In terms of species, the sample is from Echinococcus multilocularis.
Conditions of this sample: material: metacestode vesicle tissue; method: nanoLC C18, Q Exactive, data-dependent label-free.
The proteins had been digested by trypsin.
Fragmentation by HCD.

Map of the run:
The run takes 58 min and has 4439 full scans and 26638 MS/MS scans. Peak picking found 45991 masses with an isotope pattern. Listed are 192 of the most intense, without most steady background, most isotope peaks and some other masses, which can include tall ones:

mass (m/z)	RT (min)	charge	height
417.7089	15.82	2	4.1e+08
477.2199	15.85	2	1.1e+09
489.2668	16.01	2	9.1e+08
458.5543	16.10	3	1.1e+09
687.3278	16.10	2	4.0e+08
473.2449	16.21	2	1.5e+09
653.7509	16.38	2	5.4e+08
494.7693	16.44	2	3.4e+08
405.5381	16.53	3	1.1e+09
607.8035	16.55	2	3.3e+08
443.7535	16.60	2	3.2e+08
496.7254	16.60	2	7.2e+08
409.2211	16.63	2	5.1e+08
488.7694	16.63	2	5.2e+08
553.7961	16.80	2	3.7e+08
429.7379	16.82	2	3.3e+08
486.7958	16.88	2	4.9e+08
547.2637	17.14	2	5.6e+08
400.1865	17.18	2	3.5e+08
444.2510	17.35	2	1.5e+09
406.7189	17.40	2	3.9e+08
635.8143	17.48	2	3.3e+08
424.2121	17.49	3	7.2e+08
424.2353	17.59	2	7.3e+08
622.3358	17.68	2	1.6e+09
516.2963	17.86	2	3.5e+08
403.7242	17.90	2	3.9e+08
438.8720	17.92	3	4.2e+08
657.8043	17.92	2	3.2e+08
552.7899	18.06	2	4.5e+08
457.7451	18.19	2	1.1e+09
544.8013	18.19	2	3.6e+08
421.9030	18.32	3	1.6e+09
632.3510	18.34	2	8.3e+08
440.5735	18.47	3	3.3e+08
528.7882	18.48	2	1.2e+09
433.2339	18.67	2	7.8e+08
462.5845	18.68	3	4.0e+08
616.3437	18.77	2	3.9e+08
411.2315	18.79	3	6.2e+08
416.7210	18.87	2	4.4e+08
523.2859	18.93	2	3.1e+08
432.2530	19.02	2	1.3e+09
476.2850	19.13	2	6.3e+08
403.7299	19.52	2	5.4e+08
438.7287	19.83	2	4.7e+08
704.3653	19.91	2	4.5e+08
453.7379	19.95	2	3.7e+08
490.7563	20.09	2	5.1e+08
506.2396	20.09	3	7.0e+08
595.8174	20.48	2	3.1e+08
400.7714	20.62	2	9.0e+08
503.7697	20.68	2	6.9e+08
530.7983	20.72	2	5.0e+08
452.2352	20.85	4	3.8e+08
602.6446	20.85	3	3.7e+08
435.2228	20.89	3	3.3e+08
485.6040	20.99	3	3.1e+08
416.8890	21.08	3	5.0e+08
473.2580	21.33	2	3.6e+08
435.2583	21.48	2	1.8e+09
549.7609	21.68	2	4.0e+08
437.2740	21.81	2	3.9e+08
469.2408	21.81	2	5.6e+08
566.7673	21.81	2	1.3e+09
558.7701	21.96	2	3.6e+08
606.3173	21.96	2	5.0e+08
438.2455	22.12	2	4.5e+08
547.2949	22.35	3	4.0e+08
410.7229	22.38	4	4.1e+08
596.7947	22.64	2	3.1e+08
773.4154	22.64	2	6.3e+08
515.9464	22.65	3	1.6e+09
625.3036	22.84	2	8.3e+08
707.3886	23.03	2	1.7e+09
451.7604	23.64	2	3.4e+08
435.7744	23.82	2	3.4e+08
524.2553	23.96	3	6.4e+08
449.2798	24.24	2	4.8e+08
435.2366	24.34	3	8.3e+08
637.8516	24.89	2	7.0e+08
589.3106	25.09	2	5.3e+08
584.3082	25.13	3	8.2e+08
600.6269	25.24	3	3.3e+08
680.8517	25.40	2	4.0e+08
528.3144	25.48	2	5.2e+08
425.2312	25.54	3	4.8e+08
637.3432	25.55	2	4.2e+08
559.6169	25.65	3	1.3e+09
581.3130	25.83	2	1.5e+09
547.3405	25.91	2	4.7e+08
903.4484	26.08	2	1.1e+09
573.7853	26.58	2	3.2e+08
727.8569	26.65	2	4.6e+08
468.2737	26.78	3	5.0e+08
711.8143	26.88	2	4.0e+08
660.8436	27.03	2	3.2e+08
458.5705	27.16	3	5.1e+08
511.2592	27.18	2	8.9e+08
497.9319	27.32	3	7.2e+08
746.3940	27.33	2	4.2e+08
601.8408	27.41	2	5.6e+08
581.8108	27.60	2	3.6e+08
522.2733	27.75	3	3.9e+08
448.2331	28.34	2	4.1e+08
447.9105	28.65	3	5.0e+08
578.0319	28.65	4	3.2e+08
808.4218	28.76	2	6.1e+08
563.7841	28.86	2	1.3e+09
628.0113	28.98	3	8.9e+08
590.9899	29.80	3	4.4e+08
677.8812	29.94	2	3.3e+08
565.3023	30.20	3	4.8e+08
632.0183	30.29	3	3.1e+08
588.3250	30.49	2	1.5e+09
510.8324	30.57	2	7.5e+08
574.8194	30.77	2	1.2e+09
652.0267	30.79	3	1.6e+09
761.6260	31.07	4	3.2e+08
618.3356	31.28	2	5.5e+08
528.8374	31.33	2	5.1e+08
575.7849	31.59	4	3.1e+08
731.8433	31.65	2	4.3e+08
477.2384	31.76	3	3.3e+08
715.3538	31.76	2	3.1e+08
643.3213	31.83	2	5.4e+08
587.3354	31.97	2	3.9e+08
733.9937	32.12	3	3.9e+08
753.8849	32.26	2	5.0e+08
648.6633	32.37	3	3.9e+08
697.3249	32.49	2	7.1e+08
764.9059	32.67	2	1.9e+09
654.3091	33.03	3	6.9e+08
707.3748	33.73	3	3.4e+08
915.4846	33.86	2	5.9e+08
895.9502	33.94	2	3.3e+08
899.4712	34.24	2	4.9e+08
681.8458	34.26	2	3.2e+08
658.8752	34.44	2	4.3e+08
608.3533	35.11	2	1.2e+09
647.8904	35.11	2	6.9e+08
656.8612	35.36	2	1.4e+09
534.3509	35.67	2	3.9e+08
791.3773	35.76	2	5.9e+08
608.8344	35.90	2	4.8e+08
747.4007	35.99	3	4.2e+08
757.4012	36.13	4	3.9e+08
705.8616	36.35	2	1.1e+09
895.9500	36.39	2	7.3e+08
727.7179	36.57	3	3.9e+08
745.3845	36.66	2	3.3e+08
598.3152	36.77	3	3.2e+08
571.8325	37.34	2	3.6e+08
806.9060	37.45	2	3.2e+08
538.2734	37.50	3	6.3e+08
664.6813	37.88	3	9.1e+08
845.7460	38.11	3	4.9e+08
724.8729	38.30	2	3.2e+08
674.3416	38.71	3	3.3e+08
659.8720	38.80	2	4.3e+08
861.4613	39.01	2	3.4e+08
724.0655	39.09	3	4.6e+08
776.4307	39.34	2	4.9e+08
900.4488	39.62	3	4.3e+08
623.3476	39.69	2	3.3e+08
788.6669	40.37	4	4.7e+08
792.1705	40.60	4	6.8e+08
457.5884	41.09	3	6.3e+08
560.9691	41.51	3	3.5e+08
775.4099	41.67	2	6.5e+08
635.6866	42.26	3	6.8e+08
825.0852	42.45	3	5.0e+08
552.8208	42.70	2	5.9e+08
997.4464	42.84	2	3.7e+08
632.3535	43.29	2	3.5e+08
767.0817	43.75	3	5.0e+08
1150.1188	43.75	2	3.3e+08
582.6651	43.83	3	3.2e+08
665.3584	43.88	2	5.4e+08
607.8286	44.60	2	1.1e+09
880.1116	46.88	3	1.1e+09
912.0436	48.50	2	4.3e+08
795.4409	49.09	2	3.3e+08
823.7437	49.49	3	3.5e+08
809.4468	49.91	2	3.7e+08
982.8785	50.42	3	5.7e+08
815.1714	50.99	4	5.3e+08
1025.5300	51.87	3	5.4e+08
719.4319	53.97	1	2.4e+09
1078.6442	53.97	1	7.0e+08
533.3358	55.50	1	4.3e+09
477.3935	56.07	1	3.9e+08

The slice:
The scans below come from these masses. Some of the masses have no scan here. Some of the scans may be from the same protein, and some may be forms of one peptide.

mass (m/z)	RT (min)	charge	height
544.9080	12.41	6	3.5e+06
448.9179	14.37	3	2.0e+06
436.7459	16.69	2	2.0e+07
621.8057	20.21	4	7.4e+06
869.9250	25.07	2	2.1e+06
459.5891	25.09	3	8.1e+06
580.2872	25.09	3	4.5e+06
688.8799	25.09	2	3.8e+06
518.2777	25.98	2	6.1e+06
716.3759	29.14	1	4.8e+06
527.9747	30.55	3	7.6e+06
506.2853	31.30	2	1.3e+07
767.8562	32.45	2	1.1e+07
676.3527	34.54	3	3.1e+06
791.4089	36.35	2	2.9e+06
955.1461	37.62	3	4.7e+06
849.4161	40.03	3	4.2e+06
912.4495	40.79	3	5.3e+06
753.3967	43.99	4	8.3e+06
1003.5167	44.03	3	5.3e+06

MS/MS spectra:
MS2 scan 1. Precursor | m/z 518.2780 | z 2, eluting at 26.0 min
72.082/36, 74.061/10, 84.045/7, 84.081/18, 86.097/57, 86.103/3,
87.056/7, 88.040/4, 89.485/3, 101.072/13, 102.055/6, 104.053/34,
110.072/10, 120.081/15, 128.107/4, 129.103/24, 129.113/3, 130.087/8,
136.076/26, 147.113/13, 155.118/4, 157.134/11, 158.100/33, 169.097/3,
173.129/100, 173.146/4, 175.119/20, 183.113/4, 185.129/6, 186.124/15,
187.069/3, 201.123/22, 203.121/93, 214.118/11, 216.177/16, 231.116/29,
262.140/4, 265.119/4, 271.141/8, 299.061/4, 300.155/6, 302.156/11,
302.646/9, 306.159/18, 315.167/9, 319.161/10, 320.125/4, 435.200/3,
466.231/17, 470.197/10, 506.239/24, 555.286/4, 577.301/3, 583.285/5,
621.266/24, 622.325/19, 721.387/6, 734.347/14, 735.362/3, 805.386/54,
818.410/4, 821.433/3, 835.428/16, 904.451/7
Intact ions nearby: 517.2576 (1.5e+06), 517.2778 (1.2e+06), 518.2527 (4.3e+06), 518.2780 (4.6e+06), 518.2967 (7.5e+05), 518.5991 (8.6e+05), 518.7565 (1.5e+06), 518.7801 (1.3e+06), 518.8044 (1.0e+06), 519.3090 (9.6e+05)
Rank 1: TVNVGVFGDK
Confidence in the match: 0.99
Labelled peaks:
72.082 → imm(V)
74.061 → a1+
84.081 → imm(K-NH3)
87.056 → imm(N)
88.040 → imm(D)
120.081 → imm(F)
129.103 → y1-H2O+
130.087 → y1-NH3+
147.113 → y1+
173.129 → a2+
183.113 → b2-H2O+
201.123 → b2+
262.140 → y2+
271.141 → internal NVG
315.167 → b3+
319.161 → y3+
320.125 → internal FGD
466.231 → y4+
622.325 → y6+
721.387 → y7+
818.410 → y8-NH3+
835.428 → y8+

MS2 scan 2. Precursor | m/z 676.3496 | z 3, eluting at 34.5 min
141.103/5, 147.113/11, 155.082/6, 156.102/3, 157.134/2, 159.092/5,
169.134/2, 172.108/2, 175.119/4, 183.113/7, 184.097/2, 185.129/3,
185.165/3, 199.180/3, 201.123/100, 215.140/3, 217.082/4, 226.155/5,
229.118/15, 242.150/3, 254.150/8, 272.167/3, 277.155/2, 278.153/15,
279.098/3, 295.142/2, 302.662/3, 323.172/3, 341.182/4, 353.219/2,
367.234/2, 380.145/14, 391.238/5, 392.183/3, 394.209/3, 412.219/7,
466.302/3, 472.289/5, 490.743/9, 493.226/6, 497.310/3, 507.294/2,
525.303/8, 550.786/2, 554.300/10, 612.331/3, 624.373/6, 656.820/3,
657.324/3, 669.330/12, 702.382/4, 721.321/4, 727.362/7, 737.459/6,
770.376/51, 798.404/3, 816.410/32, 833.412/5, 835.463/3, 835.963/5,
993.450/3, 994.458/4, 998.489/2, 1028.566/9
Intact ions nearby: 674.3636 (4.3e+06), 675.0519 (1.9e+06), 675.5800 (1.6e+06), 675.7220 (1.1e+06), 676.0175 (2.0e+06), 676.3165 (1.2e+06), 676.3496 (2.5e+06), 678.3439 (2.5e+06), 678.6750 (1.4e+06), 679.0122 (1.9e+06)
Rank 1: no confident match

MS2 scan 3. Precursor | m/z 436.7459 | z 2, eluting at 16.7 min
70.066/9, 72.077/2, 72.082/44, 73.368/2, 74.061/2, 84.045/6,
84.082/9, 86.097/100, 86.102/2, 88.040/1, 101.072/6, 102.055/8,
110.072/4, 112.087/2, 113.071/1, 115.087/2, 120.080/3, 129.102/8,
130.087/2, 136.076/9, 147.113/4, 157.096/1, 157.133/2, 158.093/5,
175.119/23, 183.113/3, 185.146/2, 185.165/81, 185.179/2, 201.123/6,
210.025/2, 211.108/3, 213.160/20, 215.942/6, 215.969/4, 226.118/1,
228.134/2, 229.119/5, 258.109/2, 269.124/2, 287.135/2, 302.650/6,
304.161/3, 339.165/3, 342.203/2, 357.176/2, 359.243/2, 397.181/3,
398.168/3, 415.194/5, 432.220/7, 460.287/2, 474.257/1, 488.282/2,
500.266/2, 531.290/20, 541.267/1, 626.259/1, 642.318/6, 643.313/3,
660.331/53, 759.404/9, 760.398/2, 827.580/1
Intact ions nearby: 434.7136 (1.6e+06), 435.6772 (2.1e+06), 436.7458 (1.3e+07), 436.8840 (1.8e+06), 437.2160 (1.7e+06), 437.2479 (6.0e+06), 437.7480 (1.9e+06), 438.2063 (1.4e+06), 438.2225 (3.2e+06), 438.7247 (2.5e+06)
Rank 1: LVEVQER
Confidence in the match: 0.99
Labelled peaks:
72.082 → imm(V)
84.045 → imm(E-H2O)
86.097 → imm(L/I)
101.072 → imm(Q)
102.055 → imm(E)
112.087 → imm(R-NH3)
158.093 → y1-NH3+
175.119 → y1+
185.165 → a2+
201.123 → internal VE-CO
211.108 → internal VE-H2O
213.160 → b2+
228.134 → internal VQ
229.119 → internal VE
258.109 → internal QE
287.135 → y2-NH3+
304.161 → y2+
339.165 → internal EVQ-H2O
342.203 → b3+
357.176 → internal EVQ
415.194 → y3-NH3+
432.220 → y3+
531.290 → y4+
642.318 → y5-H2O+
660.331 → y5+
759.404 → y6+

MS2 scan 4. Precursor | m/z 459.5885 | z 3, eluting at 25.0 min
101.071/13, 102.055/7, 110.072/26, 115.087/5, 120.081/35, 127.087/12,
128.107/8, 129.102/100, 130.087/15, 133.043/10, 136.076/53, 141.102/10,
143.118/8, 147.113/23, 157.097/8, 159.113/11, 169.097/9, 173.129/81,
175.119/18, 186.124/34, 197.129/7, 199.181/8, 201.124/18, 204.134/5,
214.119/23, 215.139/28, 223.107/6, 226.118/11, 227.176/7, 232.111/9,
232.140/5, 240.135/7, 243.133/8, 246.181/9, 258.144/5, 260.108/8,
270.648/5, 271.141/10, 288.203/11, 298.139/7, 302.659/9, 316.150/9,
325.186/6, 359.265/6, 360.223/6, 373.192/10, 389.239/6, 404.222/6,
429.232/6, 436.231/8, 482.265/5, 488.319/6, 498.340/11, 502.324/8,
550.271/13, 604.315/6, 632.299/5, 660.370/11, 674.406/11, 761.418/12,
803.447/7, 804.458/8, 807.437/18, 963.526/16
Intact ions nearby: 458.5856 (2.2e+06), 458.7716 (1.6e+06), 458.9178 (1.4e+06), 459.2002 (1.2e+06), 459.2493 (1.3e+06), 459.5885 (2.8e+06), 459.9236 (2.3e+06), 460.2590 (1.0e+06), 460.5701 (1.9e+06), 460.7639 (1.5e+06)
Compared with scan 1, this peptide measures about 341.20 Da heavier. Recurring here: scan 1's b2+ and y1+. Shifted by that mass: that scan's y3+ to 660.370 (y7+ here), y4+ to 807.437 (y8+ here), y6+ to 963.526 (y10+ here).
Rank 1: TVNVGVFGDKGVGK
Confidence in the match: 0.99
Labelled peaks:
120.081 → imm(F)
129.102 → y1-H2O+
130.087 → y1-NH3+
147.113 → y1+
173.129 → a2+
186.124 → y2-H2O+
201.124 → b2+
204.134 → y2+
214.119 → internal GVG
271.141 → internal NVG
298.139 → b3-NH3+
360.223 → y4+
404.222 → y8++
482.265 → y10++
488.319 → y5+
660.370 → y7+
807.437 → y8+
963.526 → y10+

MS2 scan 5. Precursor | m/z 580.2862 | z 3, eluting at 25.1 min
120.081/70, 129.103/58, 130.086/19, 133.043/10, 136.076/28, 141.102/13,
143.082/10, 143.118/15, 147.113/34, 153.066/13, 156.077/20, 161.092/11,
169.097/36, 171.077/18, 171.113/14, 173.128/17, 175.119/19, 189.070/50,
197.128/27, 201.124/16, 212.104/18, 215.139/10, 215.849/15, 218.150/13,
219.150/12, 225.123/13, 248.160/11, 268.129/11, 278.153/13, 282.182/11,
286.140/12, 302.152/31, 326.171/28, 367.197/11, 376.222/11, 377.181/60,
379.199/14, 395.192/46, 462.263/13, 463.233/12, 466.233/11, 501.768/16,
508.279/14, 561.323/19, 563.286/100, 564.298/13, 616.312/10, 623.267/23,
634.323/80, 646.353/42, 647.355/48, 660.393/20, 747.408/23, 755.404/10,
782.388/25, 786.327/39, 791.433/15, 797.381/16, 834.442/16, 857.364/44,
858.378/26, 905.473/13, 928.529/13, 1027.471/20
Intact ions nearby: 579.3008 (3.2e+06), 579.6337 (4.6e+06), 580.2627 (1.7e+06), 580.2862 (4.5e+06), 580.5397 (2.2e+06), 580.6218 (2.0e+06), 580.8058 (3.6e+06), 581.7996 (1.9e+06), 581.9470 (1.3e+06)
Rank 1: SGQKDVNEVFC(+57.02)VSAAK
Confidence in the match: 0.90
Labelled peaks:
120.081 → imm(F)
129.103 → y1-H2O+
130.086 → y1-NH3+
133.043 → imm(C(cam))
147.113 → y1+
201.124 → y2-NH3+
218.150 → y2+
376.222 → y4+
782.388 → y7+
Probably mixed in: MGLAYC(+57.02)NMAK (2+, m/z 579.76): b2+ 189.070, b3+ 302.152, y4+ 463.233, y5+ 623.267, y6+ 786.327, y7+ 857.364, y9+ 1027.471

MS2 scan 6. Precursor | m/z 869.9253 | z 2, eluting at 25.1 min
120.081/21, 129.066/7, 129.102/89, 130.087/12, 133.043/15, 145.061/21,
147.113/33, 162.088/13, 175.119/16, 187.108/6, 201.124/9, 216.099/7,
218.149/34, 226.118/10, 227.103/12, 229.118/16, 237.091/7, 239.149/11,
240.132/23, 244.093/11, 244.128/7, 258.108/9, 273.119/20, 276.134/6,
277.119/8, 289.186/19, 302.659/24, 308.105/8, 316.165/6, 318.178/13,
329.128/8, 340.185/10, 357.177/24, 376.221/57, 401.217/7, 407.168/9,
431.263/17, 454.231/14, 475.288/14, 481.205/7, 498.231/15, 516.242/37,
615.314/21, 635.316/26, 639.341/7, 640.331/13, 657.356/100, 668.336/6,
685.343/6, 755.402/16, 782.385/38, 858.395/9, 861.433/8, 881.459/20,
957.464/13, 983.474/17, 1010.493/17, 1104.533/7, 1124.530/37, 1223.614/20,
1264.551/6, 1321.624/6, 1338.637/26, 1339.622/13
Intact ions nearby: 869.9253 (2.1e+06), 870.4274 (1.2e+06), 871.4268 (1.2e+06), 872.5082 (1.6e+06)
The same neutral mass as scan 5, in a different charge state and at about the same time. The peaks in common include that scan's y1+, y2+, y4+ and y7+.
Rank 1: SGQKDVNEVFC(+57.02)VSAAK
Confidence in the match: 0.99
Labelled peaks:
120.081 → imm(F)
129.102 → y1-H2O+
130.087 → y1-NH3+
133.043 → imm(C(cam))
145.061 → b2+
147.113 → y1+
187.108 → internal VS
201.124 → y2-NH3+
216.099 → internal NE-CO
218.149 → y2+
229.118 → internal EV
244.093 → internal NE
244.128 → internal KD
273.119 → b3+
289.186 → y3+
308.105 → internal FC(+57.02)
376.221 → y4+
401.217 → b4+
475.288 → y5+
498.231 → b5-H2O+
516.242 → b5+
615.314 → b6+
635.316 → y6+
782.385 → y7+
858.395 → b8+
881.459 → y8+
957.464 → b9+
1010.493 → y9+
1104.533 → b10+
1124.530 → y10+
1223.614 → y11+
1264.551 → b11+
1321.624 → y12-NH3+
1338.637 → y12+

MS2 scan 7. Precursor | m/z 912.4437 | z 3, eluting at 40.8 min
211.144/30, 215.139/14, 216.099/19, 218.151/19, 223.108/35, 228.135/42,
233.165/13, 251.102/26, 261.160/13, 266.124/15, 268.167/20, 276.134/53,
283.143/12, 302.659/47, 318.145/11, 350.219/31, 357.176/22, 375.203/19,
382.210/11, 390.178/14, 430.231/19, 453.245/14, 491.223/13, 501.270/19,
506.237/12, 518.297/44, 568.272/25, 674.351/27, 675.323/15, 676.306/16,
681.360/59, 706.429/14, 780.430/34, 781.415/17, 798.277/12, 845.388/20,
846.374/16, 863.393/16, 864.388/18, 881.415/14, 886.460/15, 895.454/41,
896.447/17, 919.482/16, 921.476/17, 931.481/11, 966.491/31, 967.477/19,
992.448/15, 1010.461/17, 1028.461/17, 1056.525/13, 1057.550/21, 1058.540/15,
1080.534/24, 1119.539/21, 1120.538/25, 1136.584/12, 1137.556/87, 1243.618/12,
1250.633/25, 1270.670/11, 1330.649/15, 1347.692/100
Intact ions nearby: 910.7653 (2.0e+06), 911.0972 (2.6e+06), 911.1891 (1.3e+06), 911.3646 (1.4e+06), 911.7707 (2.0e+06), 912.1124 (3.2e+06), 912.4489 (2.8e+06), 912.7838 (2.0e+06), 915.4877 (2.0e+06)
Rank 1: FQNTTTSTFLNMPIGNADVYGNTVK as its M+2 isotope
Confidence in the match: 0.65
Not ruled out: FQNTTTSTFLN(+0.98)MPIGNADVYGNTVK as its M+1 isotope [0.30]
Labelled peaks under the best match:
211.144 → internal PI
216.099 → internal NT
228.135 → internal LN
233.165 → internal FL-CO
261.160 → internal FL
268.167 → internal PIG
276.134 → b2+
375.203 → internal FLN
382.210 → internal PIGN
390.178 → b3+
453.245 → internal PIGNA
491.223 → b4+
501.270 → y5-NH3+
518.297 → y5+
568.272 → internal PIGNAD
674.351 → y13++
681.360 → y6+
780.430 → y7+
863.393 → b8-H2O+
895.454 → y8+
966.491 → y9+
1010.461 → b9-H2O+
1028.461 → b9+
1080.534 → y10+
1119.539 → y11-H2O+
1120.538 → y11-NH3+
1137.556 → y11+
1250.633 → y12+
1347.692 → y13+

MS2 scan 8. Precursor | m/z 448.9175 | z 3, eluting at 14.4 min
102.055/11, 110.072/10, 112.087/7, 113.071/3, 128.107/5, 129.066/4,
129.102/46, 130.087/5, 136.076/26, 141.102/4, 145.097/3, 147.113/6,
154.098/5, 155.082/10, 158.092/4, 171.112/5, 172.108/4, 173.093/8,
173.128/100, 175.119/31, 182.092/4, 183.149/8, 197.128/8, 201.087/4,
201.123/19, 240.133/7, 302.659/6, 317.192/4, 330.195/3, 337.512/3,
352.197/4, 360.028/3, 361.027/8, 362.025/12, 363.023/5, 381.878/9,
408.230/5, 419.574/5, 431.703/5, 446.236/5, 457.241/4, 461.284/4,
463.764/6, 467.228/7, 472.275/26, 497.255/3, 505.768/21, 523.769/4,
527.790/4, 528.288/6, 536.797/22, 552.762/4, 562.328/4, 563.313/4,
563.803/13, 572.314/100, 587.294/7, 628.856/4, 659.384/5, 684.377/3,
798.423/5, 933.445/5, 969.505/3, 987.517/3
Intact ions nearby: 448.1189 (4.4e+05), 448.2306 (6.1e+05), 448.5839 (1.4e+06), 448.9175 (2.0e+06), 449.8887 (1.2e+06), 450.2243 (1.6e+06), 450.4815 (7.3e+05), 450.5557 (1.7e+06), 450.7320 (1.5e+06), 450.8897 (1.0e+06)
Rank 1: unknown

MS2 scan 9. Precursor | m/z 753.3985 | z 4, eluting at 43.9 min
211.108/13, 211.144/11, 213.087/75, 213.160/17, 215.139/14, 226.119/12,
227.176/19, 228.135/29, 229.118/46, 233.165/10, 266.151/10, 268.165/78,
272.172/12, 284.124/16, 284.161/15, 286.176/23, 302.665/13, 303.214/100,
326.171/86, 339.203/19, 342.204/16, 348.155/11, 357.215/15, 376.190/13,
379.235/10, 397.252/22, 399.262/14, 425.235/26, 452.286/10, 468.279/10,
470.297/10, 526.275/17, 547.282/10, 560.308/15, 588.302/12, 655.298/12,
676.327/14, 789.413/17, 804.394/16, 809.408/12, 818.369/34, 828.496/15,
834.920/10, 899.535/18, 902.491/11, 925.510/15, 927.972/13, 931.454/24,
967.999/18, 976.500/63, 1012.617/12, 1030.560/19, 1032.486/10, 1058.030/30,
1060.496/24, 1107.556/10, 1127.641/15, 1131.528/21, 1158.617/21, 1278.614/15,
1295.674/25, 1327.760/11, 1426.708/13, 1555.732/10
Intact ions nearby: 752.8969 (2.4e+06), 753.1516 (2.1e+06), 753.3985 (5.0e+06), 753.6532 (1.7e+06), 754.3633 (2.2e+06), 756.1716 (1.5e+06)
Rank 1: DKDFVPIFITVDPERDTPEVVGEYVK as its M+3 isotope
Confidence in the match: 0.60
Labelled peaks:
226.119 → b2-H2O+
809.408 → y14++
1158.617 → b10-H2O+

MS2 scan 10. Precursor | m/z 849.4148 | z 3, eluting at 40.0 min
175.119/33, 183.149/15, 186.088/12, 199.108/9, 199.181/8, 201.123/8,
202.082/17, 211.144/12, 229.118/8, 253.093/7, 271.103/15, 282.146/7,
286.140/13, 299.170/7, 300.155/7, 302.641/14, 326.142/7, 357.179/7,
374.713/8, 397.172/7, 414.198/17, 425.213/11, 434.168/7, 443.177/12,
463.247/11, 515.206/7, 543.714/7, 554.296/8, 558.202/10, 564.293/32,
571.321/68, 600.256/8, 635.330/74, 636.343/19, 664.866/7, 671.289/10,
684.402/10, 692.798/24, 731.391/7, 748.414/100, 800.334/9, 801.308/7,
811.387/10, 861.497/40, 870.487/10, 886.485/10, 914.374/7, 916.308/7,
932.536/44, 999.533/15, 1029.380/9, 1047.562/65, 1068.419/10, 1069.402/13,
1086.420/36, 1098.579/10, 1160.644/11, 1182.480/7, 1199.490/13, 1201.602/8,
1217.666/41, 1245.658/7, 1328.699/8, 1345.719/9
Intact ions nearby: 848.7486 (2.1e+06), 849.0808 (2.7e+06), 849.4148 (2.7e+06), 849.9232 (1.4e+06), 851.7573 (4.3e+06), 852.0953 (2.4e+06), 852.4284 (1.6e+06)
Rank 1: none found

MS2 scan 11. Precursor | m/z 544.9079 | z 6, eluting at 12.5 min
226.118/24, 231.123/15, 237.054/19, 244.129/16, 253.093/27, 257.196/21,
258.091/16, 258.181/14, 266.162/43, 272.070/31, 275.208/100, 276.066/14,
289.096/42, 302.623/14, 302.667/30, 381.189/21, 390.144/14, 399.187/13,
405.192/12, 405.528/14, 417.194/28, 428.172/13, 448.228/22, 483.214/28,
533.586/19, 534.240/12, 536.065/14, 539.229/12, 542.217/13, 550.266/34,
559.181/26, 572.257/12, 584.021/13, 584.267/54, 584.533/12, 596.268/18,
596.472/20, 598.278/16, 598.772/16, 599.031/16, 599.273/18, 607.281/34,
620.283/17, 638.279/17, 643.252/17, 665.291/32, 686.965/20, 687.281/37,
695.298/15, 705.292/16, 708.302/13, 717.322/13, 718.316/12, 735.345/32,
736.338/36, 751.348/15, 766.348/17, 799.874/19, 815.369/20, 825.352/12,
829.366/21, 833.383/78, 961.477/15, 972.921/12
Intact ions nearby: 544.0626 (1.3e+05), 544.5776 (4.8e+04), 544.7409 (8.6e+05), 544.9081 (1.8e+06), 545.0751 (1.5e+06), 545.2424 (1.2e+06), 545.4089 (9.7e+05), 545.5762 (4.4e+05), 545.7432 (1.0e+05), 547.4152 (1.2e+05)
Rank 1: none found

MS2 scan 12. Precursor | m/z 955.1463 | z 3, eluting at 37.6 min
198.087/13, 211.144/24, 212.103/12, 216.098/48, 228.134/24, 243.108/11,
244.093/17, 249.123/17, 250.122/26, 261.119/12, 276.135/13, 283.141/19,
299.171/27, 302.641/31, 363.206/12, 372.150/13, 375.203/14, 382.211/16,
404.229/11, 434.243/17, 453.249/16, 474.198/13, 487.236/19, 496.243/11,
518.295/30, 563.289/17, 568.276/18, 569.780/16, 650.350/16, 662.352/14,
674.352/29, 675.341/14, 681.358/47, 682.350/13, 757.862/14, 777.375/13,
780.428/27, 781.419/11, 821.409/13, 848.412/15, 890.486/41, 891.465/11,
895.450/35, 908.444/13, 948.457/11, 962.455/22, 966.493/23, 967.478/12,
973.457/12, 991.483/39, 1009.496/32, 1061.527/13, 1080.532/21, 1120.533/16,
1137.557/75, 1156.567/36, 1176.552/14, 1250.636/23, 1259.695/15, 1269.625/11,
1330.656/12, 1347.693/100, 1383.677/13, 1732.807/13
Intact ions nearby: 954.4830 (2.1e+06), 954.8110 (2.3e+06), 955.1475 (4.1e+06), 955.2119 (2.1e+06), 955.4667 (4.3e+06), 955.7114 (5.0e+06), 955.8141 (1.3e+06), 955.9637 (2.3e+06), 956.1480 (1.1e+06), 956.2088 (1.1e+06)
Rank 1: KFQNTTTSTFLNMPIGNADVYGNTVK as its M+2 isotope
Confidence in the match: 0.99
Labelled peaks:
198.087 → internal NT-H2O
211.144 → internal PI
216.098 → internal NT
228.134 → internal LN
243.108 → internal QN
249.123 → internal TF
276.135 → internal FQ
375.203 → internal FLN
382.211 → internal PIGN
404.229 → b3+
453.249 → internal PIGNA
496.243 → b9-H2O++
518.295 → y5+
568.276 → internal PIGNAD
569.780 → b10-H2O++
674.352 → y13++
681.358 → y6+
757.862 → b13++
780.428 → y7+
821.409 → b7+
891.465 → b16++
895.450 → y8+
908.444 → b8+
948.457 → b17++
966.493 → y9+
991.483 → b9-H2O+
1009.496 → b9+
1080.532 → y10+
1120.533 → y11-NH3+
1137.557 → y11+
1156.567 → b10+
1250.636 → y12+
1269.625 → b11+
1330.656 → y13-NH3+
1347.693 → y13+
1383.677 → b12+

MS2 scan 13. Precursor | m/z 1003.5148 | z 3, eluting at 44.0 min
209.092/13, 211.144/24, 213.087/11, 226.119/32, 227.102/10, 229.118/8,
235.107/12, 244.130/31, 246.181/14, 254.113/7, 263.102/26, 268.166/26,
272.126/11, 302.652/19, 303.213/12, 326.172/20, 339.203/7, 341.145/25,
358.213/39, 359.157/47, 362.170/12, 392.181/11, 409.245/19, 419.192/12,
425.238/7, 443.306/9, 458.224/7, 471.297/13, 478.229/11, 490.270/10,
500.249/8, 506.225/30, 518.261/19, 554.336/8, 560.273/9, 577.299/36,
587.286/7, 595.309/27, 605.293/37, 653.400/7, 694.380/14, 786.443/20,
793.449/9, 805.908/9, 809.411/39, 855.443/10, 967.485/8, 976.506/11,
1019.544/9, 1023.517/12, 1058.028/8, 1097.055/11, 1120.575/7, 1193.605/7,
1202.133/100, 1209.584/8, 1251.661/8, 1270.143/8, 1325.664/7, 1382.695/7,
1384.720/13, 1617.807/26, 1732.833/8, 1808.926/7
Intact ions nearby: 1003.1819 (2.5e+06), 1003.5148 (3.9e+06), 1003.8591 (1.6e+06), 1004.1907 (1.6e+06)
Rank 1: DKDFVPIFITVDPERDTPEVVGEYVK as its M+1 isotope
Confidence in the match: 0.99
Labelled peaks:
211.144 → internal PI
213.087 → internal DP
226.119 → b2-H2O+
227.102 → b2-NH3+
229.118 → internal EV
235.107 → internal DF-CO
244.130 → b2+
246.181 → y2+
263.102 → internal DF
326.172 → internal PEV
341.145 → b3-H2O+
358.213 → internal PIF
359.157 → b3+
362.170 → internal DFV
392.181 → internal EYV
409.245 → y3+
425.238 → internal PEVV
471.297 → internal PIFI
478.229 → a4+
490.270 → internal KDFV
506.225 → b4+
577.299 → y5-H2O+
587.286 → b5-H2O+
595.309 → y5+
605.293 → b5+
694.380 → y6+
793.449 → y7+
809.411 → y14++
1019.544 → y9+
1023.517 → y18++
1097.055 → y19++
1120.575 → y10+
1193.605 → y21-NH3++
1202.133 → y21++
1251.661 → y22++
1382.695 → y24++
1617.807 → y14+
1732.833 → y15+

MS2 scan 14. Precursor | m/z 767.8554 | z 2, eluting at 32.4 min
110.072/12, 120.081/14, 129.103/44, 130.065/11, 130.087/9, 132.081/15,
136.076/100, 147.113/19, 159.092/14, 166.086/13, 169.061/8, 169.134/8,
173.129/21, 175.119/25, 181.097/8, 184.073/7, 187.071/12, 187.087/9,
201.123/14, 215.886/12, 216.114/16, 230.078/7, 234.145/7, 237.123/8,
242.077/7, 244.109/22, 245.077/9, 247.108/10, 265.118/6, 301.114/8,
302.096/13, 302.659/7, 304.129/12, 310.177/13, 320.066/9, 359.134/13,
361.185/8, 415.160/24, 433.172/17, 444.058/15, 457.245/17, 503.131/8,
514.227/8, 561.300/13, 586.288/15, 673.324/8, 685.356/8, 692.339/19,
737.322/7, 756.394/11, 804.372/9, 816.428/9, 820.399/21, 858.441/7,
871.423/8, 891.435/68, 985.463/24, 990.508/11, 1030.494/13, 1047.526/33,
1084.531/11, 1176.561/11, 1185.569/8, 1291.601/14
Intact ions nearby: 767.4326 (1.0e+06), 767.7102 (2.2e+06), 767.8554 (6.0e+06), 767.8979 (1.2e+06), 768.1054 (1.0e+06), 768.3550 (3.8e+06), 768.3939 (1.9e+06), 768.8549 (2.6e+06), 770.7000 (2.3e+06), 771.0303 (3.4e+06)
Rank 1: GWDEGVAQMSLGER
Confidence in the match: 0.99
Labelled peaks:
159.092 → imm(W)
175.119 → y1+
216.114 → a2+
244.109 → b2+
302.096 → internal DEG
359.134 → b3+
361.185 → y3+
457.245 → y4-NH3+
561.300 → y5+
692.339 → y6+
820.399 → y7+
891.435 → y8+
990.508 → y9+
1030.494 → y10-NH3+
1047.526 → y10+
1176.561 → y11+
1291.601 → y12+
Probably mixed in: EGYTVNDAVEFYK (2+, m/z 767.86): y1+ 147.113, b2+ 187.071, y2+ 310.177, y4+ 586.288, y5+ 685.356, y6+ 756.394, y7+ 871.423, y8+ 985.463, y9+ 1084.531

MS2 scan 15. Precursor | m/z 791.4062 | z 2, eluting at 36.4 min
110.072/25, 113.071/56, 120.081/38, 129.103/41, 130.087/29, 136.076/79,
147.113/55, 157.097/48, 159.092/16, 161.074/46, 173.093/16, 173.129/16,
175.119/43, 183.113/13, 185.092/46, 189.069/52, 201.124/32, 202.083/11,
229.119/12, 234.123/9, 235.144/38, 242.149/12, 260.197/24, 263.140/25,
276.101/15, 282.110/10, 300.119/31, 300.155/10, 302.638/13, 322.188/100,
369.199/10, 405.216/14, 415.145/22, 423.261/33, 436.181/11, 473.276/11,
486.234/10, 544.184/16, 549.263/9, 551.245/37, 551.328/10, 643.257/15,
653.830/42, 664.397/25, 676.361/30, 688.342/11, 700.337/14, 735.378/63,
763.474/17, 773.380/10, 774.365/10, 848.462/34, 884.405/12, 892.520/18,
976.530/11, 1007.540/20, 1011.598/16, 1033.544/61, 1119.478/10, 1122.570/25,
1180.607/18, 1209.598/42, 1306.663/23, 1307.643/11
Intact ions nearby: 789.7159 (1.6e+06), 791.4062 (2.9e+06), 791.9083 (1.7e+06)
Rank 1: ISSNFGQIAIGGDFR
Confidence in the match: 0.99
Labelled peaks:
120.081 → imm(F)
173.129 → a2+
175.119 → y1+
183.113 → b2-H2O+
201.124 → b2+
242.149 → internal AIG
322.188 → y2+
436.181 → internal SSNF
549.263 → b5+
735.378 → y7+
848.462 → y8+
976.530 → y9+
1033.544 → y10+
1180.607 → y11+
Probably mixed in: GMSPSDDEVLQYIK (2+, m/z 791.38): y1+ 147.113, b2+ 189.069, y2+ 260.197, b3+ 276.101, y3+ 423.261, y6+ 763.474, y7+ 892.520, y8+ 1007.540, y9+ 1122.570, y10+ 1209.598

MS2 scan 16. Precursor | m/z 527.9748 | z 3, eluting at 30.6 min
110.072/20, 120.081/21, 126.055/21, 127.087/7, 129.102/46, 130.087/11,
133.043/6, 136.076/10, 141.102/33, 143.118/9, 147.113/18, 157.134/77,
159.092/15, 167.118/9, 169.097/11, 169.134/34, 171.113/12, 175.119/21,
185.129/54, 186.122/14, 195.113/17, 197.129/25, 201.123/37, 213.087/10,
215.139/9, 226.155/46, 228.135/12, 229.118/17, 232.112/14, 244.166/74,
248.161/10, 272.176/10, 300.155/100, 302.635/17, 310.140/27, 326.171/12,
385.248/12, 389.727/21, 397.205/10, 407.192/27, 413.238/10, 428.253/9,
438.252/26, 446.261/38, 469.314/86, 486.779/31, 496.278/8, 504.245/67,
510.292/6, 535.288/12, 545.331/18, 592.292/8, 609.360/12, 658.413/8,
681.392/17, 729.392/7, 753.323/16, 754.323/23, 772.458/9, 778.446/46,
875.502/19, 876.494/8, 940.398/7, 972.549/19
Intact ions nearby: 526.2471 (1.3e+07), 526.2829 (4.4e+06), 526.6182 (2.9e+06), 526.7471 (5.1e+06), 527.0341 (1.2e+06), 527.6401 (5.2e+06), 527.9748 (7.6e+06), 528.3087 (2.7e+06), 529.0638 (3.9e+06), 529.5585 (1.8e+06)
Rank 1: ALDIPVPPPPDPKPK as its M+1 isotope
Confidence in the match: 0.99
Labelled peaks:
129.102 → y1-H2O+
130.087 → y1-NH3+
147.113 → y1+
157.134 → a2+
167.118 → b2-H2O+
169.134 → internal PV-CO
185.129 → b2+
195.113 → internal PP
197.129 → internal PV
201.123 → internal LD-CO
213.087 → internal PD
226.155 → y2-H2O+
229.118 → internal LD
244.166 → y2+
300.155 → b3+
310.140 → internal PPD
326.171 → internal DIP
385.248 → a4+
389.727 → y7++
407.192 → internal PPPD
413.238 → b4+
438.252 → y8++
469.314 → y4+
486.779 → y9++
504.245 → internal PPPPD
510.292 → b5+
535.288 → internal PPDPK
609.360 → b6+
681.392 → y6+
778.446 → y7+
875.502 → y8+
972.549 → y9+

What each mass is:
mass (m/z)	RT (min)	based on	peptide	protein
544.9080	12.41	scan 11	unknown	-
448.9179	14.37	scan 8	unknown	-
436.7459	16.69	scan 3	LVEVQER	SCO cytochrome oxidase deficient protein 1 (A0A087W1E7)
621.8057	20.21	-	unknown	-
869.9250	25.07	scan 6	SGQKDVNEVFC(+57.02)VSAAK	Ras protein RABF2b (A0A068YG74)
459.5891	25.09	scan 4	TVNVGVFGDKGVGK	Ras protein RABF2b (A0A068YG74)
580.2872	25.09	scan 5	SGQKDVNEVFC(+57.02)VSAAK	Ras protein RABF2b (A0A068YG74)
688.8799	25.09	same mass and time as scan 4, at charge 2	TVNVGVFGDKGVGK	Ras protein RABF2b (A0A068YG74)
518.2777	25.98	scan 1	TVNVGVFGDK	Ras protein RABF2b (A0A068YG74)
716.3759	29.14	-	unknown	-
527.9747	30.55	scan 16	ALDIPVPPPPDPKPK as its M+1 isotope	Ras protein RABF2b (A0A068YG74)
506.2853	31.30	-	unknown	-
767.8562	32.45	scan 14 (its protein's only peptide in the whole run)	GWDEGVAQMSLGER	peptidylprolyl isomerase (A0A068XXR5) (rests on one peptide)
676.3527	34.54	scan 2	unknown	-
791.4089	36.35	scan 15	ISSNFGQIAIGGDFR	SCO cytochrome oxidase deficient protein 1 (A0A087W1E7)
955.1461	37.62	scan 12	KFQNTTTSTFLNMPIGNADVYGNTVK as its M+2 isotope	Ras protein RABF2b (A0A068YG74)
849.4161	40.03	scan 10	unknown	-
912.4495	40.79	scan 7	FQNTTTSTFLNMPIGNADVYGNTVK as its M+2 isotope (uncertain)	Ras protein RABF2b (A0A068YG74)
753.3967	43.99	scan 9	DKDFVPIFITVDPERDTPEVVGEYVK as its M+3 isotope (uncertain)	SCO cytochrome oxidase deficient protein 1 (A0A087W1E7), if the peptide is right
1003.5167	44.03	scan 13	DKDFVPIFITVDPERDTPEVVGEYVK as its M+1 isotope	SCO cytochrome oxidase deficient protein 1 (A0A087W1E7)

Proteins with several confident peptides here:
- Scans 1, 4, 5, 6, 7, 12 and 16: 6 peptides of Ras protein RABF2b (EmuJ_001004250, A0A068YG74). These scans cover residues 6-19, 30-55 and 149-179 of its 187 residues.
- Scans 3, 13 and 15: 3 peptides of SCO cytochrome oxidase deficient protein 1 (EmuJ_000228900, A0A087W1E7). These scans cover residues 76-90, 129-135 and 142-167 of its 248 residues. Scan 9 may belong here too.